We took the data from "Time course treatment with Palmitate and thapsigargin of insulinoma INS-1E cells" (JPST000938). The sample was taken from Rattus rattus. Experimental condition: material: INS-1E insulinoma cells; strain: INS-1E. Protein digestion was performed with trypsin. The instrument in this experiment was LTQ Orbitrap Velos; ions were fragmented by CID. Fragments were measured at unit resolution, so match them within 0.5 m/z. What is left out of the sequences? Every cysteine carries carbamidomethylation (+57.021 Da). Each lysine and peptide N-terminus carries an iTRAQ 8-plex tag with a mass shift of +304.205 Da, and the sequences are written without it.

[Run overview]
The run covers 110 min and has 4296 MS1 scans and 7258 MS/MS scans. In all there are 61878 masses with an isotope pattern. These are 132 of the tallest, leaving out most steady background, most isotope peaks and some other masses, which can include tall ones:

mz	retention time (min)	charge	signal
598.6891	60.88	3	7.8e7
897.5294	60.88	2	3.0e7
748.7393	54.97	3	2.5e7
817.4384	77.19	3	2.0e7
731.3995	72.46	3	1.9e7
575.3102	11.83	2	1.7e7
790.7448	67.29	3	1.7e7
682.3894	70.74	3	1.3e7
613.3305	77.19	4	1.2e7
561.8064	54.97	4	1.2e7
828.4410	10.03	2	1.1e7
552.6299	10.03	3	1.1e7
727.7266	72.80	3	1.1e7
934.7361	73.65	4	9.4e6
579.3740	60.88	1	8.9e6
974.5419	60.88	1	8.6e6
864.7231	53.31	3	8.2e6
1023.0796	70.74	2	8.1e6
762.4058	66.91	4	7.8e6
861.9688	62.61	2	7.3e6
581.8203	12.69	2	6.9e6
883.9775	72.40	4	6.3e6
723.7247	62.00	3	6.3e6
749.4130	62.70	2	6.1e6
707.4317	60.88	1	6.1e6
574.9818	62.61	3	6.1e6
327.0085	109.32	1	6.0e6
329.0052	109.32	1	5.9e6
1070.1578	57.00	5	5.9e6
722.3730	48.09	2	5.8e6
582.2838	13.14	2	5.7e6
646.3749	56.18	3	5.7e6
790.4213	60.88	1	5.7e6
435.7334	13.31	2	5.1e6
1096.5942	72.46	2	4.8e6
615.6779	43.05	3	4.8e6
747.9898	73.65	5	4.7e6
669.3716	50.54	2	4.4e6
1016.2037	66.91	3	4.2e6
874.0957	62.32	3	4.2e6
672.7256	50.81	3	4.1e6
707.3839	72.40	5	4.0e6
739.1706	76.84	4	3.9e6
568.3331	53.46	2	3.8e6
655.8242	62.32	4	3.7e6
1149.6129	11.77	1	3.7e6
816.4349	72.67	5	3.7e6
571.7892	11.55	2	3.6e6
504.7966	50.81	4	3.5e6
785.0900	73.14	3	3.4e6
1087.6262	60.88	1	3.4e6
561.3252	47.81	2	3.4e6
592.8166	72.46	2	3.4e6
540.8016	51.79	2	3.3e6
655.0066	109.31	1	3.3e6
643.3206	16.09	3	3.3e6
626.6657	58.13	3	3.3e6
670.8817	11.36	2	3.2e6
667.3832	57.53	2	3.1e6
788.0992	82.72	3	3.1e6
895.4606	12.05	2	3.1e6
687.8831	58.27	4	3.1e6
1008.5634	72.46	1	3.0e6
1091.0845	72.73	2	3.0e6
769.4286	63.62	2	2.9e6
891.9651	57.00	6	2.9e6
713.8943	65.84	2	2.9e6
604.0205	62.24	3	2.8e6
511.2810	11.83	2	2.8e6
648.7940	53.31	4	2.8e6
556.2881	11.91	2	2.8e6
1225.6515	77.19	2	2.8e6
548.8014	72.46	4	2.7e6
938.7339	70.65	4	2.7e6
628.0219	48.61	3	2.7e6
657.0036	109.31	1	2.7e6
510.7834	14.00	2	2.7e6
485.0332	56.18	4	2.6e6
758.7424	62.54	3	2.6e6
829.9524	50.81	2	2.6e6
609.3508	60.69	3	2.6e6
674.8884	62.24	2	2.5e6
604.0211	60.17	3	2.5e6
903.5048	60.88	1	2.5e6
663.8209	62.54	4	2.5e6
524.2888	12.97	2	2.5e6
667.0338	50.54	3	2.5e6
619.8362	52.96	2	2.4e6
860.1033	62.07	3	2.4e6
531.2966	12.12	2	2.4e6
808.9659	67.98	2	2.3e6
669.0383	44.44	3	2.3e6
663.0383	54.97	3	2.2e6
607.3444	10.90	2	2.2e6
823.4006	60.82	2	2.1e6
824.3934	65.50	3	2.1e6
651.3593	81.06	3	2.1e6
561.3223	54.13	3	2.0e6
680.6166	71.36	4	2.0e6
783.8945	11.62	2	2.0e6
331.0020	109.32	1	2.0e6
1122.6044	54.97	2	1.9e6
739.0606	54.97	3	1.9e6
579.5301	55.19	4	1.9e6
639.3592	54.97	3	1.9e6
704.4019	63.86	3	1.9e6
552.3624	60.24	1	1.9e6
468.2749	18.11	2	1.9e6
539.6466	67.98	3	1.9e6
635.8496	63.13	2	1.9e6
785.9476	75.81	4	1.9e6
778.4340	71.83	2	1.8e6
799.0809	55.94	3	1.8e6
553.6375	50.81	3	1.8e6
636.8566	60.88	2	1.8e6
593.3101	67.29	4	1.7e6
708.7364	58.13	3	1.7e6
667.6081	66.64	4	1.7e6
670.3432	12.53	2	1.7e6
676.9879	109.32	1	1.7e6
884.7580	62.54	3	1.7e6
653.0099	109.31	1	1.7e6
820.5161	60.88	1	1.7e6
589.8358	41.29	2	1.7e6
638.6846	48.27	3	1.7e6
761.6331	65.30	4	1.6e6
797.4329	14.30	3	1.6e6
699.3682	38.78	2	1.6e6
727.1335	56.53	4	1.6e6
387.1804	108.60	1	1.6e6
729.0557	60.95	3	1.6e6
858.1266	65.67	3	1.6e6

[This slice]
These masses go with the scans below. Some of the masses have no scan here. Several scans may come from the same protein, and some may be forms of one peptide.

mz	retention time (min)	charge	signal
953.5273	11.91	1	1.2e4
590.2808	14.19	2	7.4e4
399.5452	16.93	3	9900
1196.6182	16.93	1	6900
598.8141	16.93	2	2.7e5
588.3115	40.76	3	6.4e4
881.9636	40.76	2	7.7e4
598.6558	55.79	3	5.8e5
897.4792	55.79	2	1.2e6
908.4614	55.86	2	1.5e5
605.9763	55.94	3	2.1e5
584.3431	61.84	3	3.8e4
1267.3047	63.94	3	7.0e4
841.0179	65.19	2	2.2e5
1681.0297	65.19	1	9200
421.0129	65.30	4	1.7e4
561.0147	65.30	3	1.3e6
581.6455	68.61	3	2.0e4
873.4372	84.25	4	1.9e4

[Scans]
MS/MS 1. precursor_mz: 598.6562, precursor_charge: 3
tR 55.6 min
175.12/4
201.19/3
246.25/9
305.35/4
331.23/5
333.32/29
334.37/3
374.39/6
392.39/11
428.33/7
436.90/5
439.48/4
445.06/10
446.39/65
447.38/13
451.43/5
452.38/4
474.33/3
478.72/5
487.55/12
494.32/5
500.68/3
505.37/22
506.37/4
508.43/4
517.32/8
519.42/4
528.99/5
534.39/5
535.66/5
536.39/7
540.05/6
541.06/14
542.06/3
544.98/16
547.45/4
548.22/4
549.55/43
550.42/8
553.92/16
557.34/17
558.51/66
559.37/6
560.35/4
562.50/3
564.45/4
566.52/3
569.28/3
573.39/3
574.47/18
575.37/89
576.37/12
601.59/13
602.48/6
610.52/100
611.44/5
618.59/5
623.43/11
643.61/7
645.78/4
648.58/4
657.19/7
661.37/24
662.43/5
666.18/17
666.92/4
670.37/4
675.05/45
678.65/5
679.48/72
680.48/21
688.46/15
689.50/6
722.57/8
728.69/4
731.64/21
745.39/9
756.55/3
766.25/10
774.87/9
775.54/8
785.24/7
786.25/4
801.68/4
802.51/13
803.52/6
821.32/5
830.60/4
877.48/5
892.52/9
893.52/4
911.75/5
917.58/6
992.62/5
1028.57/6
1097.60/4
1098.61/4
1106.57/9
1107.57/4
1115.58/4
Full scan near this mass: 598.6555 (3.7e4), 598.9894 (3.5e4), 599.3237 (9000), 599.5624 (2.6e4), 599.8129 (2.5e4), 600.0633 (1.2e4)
Peak annotations:
y1 175.12
y2 246.25
y3 333.32
b1 392.39
y4-H2O 428.33
y4 446.39
y4 isotope 447.38
b2 505.37
b2 isotope 506.37
b8-H2O(2+) 544.98
y10-H2O(2+) 549.55
b8(2+) 553.92
y5-H2O 557.34
y10(2+) 558.51
a3 564.45
b3-H2O 574.47
y5 575.37
y5 isotope 576.37
b9-H2O(2+) or y11(2+) 601.59
b9(2+) 610.52
b4-H2O 661.37
b4-H2O isotope 662.43
b10-H2O(2+) 666.18
b10(2+) 675.05
b4 679.48
b4 isotope 680.48
y6 688.46
y6 isotope 689.50
b11(2+) 731.64
b12-H2O(2+) 766.25
b12(2+) 774.87
y7 802.51
y7 isotope 803.52
b6 877.48
y8 917.58
b7 992.62
b8 1106.57
b8 isotope 1107.57
y10 1115.58
Interpretation: SLSSPTDNLELSAR
P(correct): 99%
Source protein: ARF GTPase-activating protein GIT1 (Git1, Q9Z272, Rattus norvegicus)

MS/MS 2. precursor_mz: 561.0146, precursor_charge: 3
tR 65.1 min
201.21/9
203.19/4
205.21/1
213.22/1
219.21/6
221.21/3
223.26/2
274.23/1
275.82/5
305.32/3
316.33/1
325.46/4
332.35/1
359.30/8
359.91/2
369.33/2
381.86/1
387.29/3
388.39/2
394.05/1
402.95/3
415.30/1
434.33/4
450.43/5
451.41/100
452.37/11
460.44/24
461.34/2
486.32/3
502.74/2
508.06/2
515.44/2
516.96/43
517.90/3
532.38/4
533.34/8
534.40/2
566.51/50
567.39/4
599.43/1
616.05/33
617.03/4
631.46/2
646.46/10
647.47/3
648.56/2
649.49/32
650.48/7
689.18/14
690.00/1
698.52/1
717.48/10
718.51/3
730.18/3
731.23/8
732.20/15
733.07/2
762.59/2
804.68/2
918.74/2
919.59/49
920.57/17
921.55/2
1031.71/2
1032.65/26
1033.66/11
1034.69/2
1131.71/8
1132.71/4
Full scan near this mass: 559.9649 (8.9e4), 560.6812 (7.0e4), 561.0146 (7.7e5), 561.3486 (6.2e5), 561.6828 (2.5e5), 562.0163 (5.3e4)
Peak annotations:
y2(2+) 275.82
y3(2+) 325.46
b5(2+) 402.95
y1 451.41
y1 isotope 452.37
b6(2+) 460.44
b2-H2O 515.44
b7(2+) 516.96
y2-H2O 532.38
b2 533.34
b2 isotope 534.40
b8(2+) 566.51
b9(2+) 616.05
b3 646.46
b3 isotope 647.47
y3 649.49
y3 isotope 650.48
b4 717.48
b4 isotope 718.51
b6 919.59
b6 isotope 920.57
b7 1032.65
b7 isotope 1033.66
b8 1131.71
b8 isotope 1132.71
Interpretation: EVLASDLVVK
P(correct): 99%
Source protein: proton-translocating NAD(P)(+) transhydrogenase (Nnt, A0A8I6A0P0, Rattus norvegicus)

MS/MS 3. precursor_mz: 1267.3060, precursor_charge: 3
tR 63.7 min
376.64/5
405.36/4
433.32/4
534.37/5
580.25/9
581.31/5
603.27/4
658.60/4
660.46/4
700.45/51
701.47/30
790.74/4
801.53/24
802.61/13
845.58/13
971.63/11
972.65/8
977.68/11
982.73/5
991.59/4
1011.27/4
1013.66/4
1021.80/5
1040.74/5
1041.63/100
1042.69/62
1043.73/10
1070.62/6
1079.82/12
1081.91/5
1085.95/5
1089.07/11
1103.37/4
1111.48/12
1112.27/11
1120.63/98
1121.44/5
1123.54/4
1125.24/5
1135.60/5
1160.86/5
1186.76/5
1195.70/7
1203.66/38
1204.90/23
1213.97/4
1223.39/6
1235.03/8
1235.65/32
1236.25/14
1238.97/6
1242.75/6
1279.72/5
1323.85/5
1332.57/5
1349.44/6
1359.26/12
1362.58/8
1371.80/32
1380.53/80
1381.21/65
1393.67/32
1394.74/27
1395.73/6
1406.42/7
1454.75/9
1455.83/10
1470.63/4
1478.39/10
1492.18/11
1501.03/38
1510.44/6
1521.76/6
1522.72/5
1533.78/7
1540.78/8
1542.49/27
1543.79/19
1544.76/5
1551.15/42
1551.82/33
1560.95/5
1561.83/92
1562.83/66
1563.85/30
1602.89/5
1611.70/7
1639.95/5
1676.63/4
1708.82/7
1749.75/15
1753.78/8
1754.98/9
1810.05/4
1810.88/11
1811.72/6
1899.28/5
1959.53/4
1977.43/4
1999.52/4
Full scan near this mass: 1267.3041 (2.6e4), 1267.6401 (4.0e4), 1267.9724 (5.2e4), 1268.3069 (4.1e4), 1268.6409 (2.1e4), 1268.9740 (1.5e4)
Peak annotations: -
Interpretation: no reliable match

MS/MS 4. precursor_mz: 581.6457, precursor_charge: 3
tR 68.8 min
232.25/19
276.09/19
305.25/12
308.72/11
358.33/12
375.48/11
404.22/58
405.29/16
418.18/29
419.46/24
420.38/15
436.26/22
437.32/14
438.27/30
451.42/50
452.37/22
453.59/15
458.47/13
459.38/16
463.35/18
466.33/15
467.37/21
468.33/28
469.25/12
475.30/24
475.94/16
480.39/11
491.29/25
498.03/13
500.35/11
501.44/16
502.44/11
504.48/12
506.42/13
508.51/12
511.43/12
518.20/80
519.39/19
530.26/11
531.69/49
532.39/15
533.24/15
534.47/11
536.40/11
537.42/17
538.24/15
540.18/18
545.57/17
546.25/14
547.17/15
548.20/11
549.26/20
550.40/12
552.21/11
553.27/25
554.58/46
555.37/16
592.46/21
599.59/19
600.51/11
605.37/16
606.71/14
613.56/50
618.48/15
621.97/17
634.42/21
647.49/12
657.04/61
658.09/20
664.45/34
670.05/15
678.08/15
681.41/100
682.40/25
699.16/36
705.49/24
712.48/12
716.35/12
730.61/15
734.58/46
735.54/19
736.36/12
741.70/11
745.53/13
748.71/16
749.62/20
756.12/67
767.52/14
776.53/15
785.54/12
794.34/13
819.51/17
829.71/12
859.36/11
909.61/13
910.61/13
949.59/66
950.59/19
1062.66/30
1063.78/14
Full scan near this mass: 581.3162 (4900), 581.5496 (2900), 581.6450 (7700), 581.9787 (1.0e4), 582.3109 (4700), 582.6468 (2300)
Peak annotations:
y4 404.22
y4 isotope 405.29
a2 463.35
b6(2+) 475.30
b2 491.29
y5 518.20
y5 isotope 519.39
b7(2+) 531.69
b3 592.46
b8(2+) 613.56
y6 681.41
y6 isotope 682.40
b10(2+) 699.16
b4 705.49
b11(2+) 734.58
b6 949.59
b6 isotope 950.59
b7 1062.66
b7 isotope 1063.78
Interpretation: SVTLEDLYNGATR
P(correct): 99%
Source protein: DnaJ homolog subfamily A member 1 (Dnaja1, P63036, Rattus norvegicus)

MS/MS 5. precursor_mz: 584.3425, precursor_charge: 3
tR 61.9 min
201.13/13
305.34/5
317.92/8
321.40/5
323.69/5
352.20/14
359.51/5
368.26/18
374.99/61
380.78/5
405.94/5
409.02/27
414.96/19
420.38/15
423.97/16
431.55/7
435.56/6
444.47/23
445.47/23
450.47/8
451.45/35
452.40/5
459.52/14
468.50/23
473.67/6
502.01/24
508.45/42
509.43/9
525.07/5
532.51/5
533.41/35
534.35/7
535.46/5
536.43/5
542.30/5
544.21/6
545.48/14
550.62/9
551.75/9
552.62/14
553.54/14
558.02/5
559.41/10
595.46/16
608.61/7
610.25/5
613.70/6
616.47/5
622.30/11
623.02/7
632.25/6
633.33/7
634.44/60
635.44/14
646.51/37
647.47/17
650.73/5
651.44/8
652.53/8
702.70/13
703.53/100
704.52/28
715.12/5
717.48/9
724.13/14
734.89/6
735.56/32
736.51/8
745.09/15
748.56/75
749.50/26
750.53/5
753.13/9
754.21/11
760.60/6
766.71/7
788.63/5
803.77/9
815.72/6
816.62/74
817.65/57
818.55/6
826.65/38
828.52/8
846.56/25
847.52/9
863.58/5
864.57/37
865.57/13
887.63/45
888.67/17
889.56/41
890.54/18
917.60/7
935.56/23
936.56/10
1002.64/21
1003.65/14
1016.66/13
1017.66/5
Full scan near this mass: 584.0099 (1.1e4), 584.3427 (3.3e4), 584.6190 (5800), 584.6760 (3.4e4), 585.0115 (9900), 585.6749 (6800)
Peak annotations: -
Interpretation: unidentified

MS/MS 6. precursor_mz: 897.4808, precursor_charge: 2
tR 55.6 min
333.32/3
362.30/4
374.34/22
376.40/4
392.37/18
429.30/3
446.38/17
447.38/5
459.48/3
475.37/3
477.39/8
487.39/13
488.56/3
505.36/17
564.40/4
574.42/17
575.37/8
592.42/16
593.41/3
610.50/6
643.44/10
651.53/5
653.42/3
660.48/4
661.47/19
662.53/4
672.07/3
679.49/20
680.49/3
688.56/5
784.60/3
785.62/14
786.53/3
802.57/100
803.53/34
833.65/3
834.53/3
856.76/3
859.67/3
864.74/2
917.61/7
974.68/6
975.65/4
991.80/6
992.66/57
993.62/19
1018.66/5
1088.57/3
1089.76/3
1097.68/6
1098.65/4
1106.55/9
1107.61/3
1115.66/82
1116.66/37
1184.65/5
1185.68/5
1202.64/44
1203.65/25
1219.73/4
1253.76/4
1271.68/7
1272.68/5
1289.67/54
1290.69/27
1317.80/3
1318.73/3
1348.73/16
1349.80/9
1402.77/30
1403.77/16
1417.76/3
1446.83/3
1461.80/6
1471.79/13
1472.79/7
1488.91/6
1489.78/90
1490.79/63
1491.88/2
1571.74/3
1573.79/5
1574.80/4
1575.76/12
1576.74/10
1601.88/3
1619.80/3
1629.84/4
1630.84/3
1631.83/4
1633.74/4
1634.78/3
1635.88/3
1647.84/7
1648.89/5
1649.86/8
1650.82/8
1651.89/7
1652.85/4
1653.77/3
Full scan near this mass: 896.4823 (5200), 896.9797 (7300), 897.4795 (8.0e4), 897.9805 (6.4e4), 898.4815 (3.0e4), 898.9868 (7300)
Same neutral mass as scan 1, at another charge and at about the same time. Recurring here: scan 1's b7, b8, y3, y4, y6, y7, y8 and y10.
Peak annotations:
y3 333.32
b1 392.37
y4-NH3 429.30
y4 446.38
y4 isotope 447.38
a2 477.39
b2-H2O 487.39
b2-H2O isotope 488.56
b2 505.36
a3 564.40
b3-H2O 574.42
b3 592.42
b3 isotope 593.41
a4 651.53
b4-H2O 661.47
b4-H2O isotope 662.53
b4 679.49
b4 isotope 680.49
y6 688.56
y7 802.57
y7 isotope 803.53
b6-H2O 859.67
y8 917.61
b7 992.66
b7 isotope 993.62
y9 1018.66
b8-H2O 1088.57
y10-H2O 1097.68
b8 1106.55
b8 isotope 1107.61
y10 1115.66
y10 isotope 1116.66
y11-H2O 1184.65
y11-NH3 1185.68
y11 1202.64
y11 isotope 1203.65
b9 1219.73
y12-H2O 1271.68
y12 1289.67
y12 isotope 1290.69
b10 1348.73
b10 isotope 1349.80
y13 1402.77
y13 isotope 1403.77
b11 1461.80
b13-H2O 1601.88
Interpretation: SLSSPTDNLELSAR
P(correct): 99%
Source protein: ARF GTPase-activating protein GIT1 (Git1, Q9Z272, Rattus norvegicus)

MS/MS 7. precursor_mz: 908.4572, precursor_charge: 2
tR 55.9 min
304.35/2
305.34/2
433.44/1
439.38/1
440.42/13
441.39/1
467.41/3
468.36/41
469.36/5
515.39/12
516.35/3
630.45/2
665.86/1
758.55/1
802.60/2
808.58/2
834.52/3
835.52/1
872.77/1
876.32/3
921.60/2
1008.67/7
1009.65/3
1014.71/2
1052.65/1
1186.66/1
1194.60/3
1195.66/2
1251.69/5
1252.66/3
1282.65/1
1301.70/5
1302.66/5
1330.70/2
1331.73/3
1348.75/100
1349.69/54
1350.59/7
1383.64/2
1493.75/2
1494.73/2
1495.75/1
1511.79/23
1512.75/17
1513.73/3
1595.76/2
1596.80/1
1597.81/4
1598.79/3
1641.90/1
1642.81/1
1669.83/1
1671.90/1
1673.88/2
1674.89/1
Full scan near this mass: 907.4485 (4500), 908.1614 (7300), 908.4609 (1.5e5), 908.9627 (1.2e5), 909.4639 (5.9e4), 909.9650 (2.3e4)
Peak annotations:
a1 440.42
b1 468.36
b1 isotope 469.36
y4 515.39
y4 isotope 516.35
y5 630.45
y8 1008.67
y8 isotope 1009.65
b8 1186.66
y10 1194.60
y10 isotope 1195.66
y11 1251.69
y11 isotope 1252.66
b9 1301.70
b9 isotope 1302.66
y12-H2O 1330.70
y12-NH3 1331.73
y12 1348.75
y12 isotope 1349.69
b12 1641.90
b12 isotope 1642.81
Interpretation: YPGGESYQDLVQR
P(correct): 99%
Source protein: 6-phosphofructo-2-kinase/fructose-2,6-bisphosphatase 2 (Pfkfb2, Q9JJH5, Rattus norvegicus)

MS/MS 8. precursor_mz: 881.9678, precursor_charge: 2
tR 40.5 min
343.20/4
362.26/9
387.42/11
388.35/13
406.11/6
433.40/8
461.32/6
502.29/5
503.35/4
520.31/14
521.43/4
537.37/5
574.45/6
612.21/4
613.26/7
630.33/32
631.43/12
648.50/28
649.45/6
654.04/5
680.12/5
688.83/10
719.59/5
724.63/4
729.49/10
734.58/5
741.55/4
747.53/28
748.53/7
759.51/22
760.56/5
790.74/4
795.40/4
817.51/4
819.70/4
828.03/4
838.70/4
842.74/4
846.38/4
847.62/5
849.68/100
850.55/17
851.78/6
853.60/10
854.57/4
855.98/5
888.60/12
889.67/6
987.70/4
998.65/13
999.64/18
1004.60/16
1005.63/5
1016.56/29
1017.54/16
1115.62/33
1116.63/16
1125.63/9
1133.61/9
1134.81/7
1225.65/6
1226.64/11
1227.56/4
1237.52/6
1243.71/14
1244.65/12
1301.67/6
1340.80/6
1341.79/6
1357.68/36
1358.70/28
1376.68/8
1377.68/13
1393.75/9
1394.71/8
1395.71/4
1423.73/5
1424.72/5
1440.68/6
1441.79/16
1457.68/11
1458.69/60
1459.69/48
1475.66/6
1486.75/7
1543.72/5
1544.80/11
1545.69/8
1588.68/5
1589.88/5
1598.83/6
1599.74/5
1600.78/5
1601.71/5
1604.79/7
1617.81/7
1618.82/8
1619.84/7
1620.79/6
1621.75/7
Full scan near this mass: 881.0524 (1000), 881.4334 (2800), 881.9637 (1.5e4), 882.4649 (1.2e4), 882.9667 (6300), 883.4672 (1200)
Peak annotations:
y3 387.42
b2-H2O 502.29
b2 520.31
b2 isotope 521.43
y5 630.33
b3 648.50
b3 isotope 649.45
a4 719.59
b4-H2O 729.49
y6-H2O 741.55
b4 747.53
b4 isotope 748.53
y6 759.51
y6 isotope 760.56
a5 847.62
y7 888.60
y7 isotope 889.67
y8-H2O 998.65
y8-NH3 999.64
b6 1004.60
b6 isotope 1005.63
y8 1016.56
y8 isotope 1017.54
y9 1115.62
b7 1133.61
y10-H2O 1225.65
y10-NH3 1226.64
y10-NH3 isotope 1227.56
y10 1243.71
y10 isotope 1244.65
y11-NH3 1340.80
y11-NH3 isotope 1341.79
y11 1357.68
b9 1376.68
b10-NH3 1458.69
b10-NH3 isotope 1459.69
b10 1475.66
Interpretation: TNQVQEENEVLR
P(correct): 99%
Source protein: WD repeat-containing protein 91 (Wdr91, B2RYI0, Rattus norvegicus)

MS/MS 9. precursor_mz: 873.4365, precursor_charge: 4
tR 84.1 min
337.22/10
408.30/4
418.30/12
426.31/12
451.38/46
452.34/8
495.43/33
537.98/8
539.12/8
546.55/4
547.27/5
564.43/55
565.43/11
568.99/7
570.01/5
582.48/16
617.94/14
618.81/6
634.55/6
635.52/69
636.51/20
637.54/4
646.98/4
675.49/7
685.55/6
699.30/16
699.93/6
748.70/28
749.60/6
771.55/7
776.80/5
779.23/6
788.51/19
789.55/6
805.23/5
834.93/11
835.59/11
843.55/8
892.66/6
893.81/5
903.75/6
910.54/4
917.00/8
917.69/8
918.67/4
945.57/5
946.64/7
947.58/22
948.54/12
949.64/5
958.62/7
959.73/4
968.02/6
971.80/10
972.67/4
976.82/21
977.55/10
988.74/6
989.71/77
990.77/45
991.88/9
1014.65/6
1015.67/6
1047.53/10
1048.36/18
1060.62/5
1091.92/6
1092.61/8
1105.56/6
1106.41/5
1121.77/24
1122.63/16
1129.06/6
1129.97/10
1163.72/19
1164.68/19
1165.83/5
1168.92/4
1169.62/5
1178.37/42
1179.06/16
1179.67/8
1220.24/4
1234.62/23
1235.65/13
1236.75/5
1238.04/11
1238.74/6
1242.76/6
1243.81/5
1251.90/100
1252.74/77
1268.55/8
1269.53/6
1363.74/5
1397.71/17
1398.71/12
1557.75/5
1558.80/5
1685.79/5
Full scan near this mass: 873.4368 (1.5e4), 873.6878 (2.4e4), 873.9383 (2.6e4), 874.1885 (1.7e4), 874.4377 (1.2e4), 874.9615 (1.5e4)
Peak annotations:
b1 or y5(2+) 418.30
y1 451.38
y1 isotope 452.34
y7(2+) 495.43
y2 564.43
y2 isotope 565.43
y8(2+) 568.99
b8(2+) 582.48
b9(2+) 617.94
y3 635.52
y3 isotope 636.51
b3 675.49
y4 748.70
y4 isotope 749.60
b4-NH3 771.55
b4 788.51
b4 isotope 789.55
y5 835.59
b12(2+) 843.55
y6 892.66
y13(2+) 903.75
b13(2+) 917.00
y7 989.71
y7 isotope 990.77
y15(2+) 1047.53
b15(2+) 1048.36
b7 1092.61
b16(2+) 1121.77
y16(2+) 1129.06
b8 1163.72
b17(2+) 1178.37
b9 1234.62
b9 isotope 1235.65
b18(2+) 1251.90
b10 1397.71
b10 isotope 1398.71
b11 1557.75
b11 isotope 1558.80
b12 1685.79
Interpretation: IEQLCSGAAYCQFM(ox)DM(ox)LFPGSIALK
P(correct): 99%
Source protein: Microtubule-associated protein RP/EB family member 1 (Mapre1, Q66HR2, Rattus norvegicus)

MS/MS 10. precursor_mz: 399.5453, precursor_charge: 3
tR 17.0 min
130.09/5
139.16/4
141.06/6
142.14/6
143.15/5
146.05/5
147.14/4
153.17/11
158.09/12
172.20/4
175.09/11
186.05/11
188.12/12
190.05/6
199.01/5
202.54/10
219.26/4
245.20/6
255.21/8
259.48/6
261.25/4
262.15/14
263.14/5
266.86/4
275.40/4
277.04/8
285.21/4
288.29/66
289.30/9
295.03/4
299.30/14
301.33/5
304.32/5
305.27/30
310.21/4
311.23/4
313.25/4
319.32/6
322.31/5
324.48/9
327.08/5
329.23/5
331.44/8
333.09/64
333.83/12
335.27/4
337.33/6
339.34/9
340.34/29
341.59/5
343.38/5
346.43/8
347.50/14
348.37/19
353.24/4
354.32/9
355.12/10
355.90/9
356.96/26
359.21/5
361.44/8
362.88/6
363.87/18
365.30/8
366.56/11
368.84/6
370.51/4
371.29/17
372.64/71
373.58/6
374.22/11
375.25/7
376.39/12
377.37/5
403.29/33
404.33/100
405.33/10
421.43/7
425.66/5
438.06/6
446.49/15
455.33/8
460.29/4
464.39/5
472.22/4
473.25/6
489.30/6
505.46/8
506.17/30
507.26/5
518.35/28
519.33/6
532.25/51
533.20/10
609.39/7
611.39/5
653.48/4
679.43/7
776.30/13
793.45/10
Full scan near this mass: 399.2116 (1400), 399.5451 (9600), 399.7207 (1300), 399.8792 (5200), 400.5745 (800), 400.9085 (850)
Peak annotations:
y1-NH3 158.09
y1 175.09
y2 288.29
y5(2+) 340.34
a1 376.39
y3 403.29
b1 404.33
b1 isotope 405.33
b5-H2O(2+) 446.49
b2 518.35
b2 isotope 519.33
y4 532.25
y4 isotope 533.20
y5 679.43
y6 793.45
Interpretation: VNM(ox)EDLR
P(correct): 99%
Source protein: Septin-8 (Septin8, B0BNF1, Rattus norvegicus) (or a close relative)

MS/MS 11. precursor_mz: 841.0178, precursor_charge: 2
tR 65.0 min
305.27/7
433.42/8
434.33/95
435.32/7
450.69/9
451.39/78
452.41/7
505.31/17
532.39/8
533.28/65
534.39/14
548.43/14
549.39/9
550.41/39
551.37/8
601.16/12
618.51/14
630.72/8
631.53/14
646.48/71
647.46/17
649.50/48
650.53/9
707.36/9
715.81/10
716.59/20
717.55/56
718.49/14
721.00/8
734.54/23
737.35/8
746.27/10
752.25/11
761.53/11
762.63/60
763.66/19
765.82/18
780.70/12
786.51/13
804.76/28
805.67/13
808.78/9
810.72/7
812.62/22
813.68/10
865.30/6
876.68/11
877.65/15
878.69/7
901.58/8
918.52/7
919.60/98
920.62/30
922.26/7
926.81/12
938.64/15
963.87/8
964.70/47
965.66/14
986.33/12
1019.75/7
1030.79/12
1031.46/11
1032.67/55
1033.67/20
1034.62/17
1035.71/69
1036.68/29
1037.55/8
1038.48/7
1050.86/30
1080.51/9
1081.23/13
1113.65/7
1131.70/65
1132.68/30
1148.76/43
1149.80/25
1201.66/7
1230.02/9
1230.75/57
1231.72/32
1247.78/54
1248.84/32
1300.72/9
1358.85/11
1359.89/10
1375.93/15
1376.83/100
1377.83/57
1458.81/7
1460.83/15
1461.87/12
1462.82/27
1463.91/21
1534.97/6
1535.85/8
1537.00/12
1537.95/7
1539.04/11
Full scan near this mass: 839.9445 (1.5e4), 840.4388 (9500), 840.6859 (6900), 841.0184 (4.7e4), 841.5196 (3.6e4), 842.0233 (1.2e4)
The same neutral mass as scan 2, at another charge and at about the same time. The peaks in common include that scan's b2, b3, b4, b6, b7, b8, y1 and y3.
Peak annotations:
y1-H2O 433.42
b1 434.33
b1 isotope 435.32
y1 451.39
y1 isotope 452.41
a2 505.31
y2-H2O 532.39
b2 533.28
b2 isotope 534.39
y2 550.41
y2 isotope 551.37
a3 618.51
y3-H2O 631.53
b3 646.48
b3 isotope 647.46
y3 649.50
y3 isotope 650.53
b4 717.55
b4 isotope 718.49
y4 762.63
y4 isotope 763.66
b5-H2O 786.51
y5 877.65
y5 isotope 878.69
b6-H2O 901.58
b6 919.60
b6 isotope 920.62
y6 964.70
y6 isotope 965.66
b7 1032.67
b7 isotope 1033.67
y7 1035.71
y7 isotope 1036.68
b8-H2O 1113.65
b8 1131.70
b8 isotope 1132.68
y8 1148.76
y8 isotope 1149.80
b9 1230.75
b9 isotope 1231.72
y9 1247.78
y9 isotope 1248.84
Interpretation: EVLASDLVVK
P(correct): 99%
Source protein: proton-translocating NAD(P)(+) transhydrogenase (Nnt, A0A8I6A0P0, Rattus norvegicus)

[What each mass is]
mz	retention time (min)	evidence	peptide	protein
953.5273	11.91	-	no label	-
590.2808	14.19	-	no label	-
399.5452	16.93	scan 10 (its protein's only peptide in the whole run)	VNM(ox)EDLR	Septin8 (or a close relative) (rests on one peptide)
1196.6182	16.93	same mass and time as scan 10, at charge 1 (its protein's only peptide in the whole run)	VNM(ox)EDLR	Septin8 (or a close relative) (rests on one peptide)
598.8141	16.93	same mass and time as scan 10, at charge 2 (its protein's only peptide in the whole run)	VNM(ox)EDLR	Septin8 (or a close relative) (rests on one peptide)
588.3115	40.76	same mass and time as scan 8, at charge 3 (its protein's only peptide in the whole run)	TNQVQEENEVLR	Wdr91 (rests on one peptide)
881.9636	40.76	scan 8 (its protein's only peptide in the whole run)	TNQVQEENEVLR	Wdr91 (rests on one peptide)
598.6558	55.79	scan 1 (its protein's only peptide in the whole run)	SLSSPTDNLELSAR	Git1 (rests on one peptide)
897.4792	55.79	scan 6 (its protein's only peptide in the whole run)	SLSSPTDNLELSAR	Git1 (rests on one peptide)
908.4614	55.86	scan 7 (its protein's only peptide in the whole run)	YPGGESYQDLVQR	Pfkfb2 (rests on one peptide)
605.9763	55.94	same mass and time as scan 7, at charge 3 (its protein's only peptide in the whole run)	YPGGESYQDLVQR	Pfkfb2 (rests on one peptide)
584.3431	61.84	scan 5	no label	-
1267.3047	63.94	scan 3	no label	-
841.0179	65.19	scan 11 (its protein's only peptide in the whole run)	EVLASDLVVK	Nnt (rests on one peptide)
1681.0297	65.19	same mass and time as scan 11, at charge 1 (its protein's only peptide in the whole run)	EVLASDLVVK	Nnt (rests on one peptide)
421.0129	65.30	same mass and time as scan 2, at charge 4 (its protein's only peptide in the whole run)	EVLASDLVVK	Nnt (rests on one peptide)
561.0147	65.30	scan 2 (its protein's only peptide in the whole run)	EVLASDLVVK	Nnt (rests on one peptide)
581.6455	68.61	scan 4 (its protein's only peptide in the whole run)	SVTLEDLYNGATR	Dnaja1 (rests on one peptide)
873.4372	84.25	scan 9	IEQLCSGAAYCQFM(ox)DM(ox)LFPGSIALK	Mapre1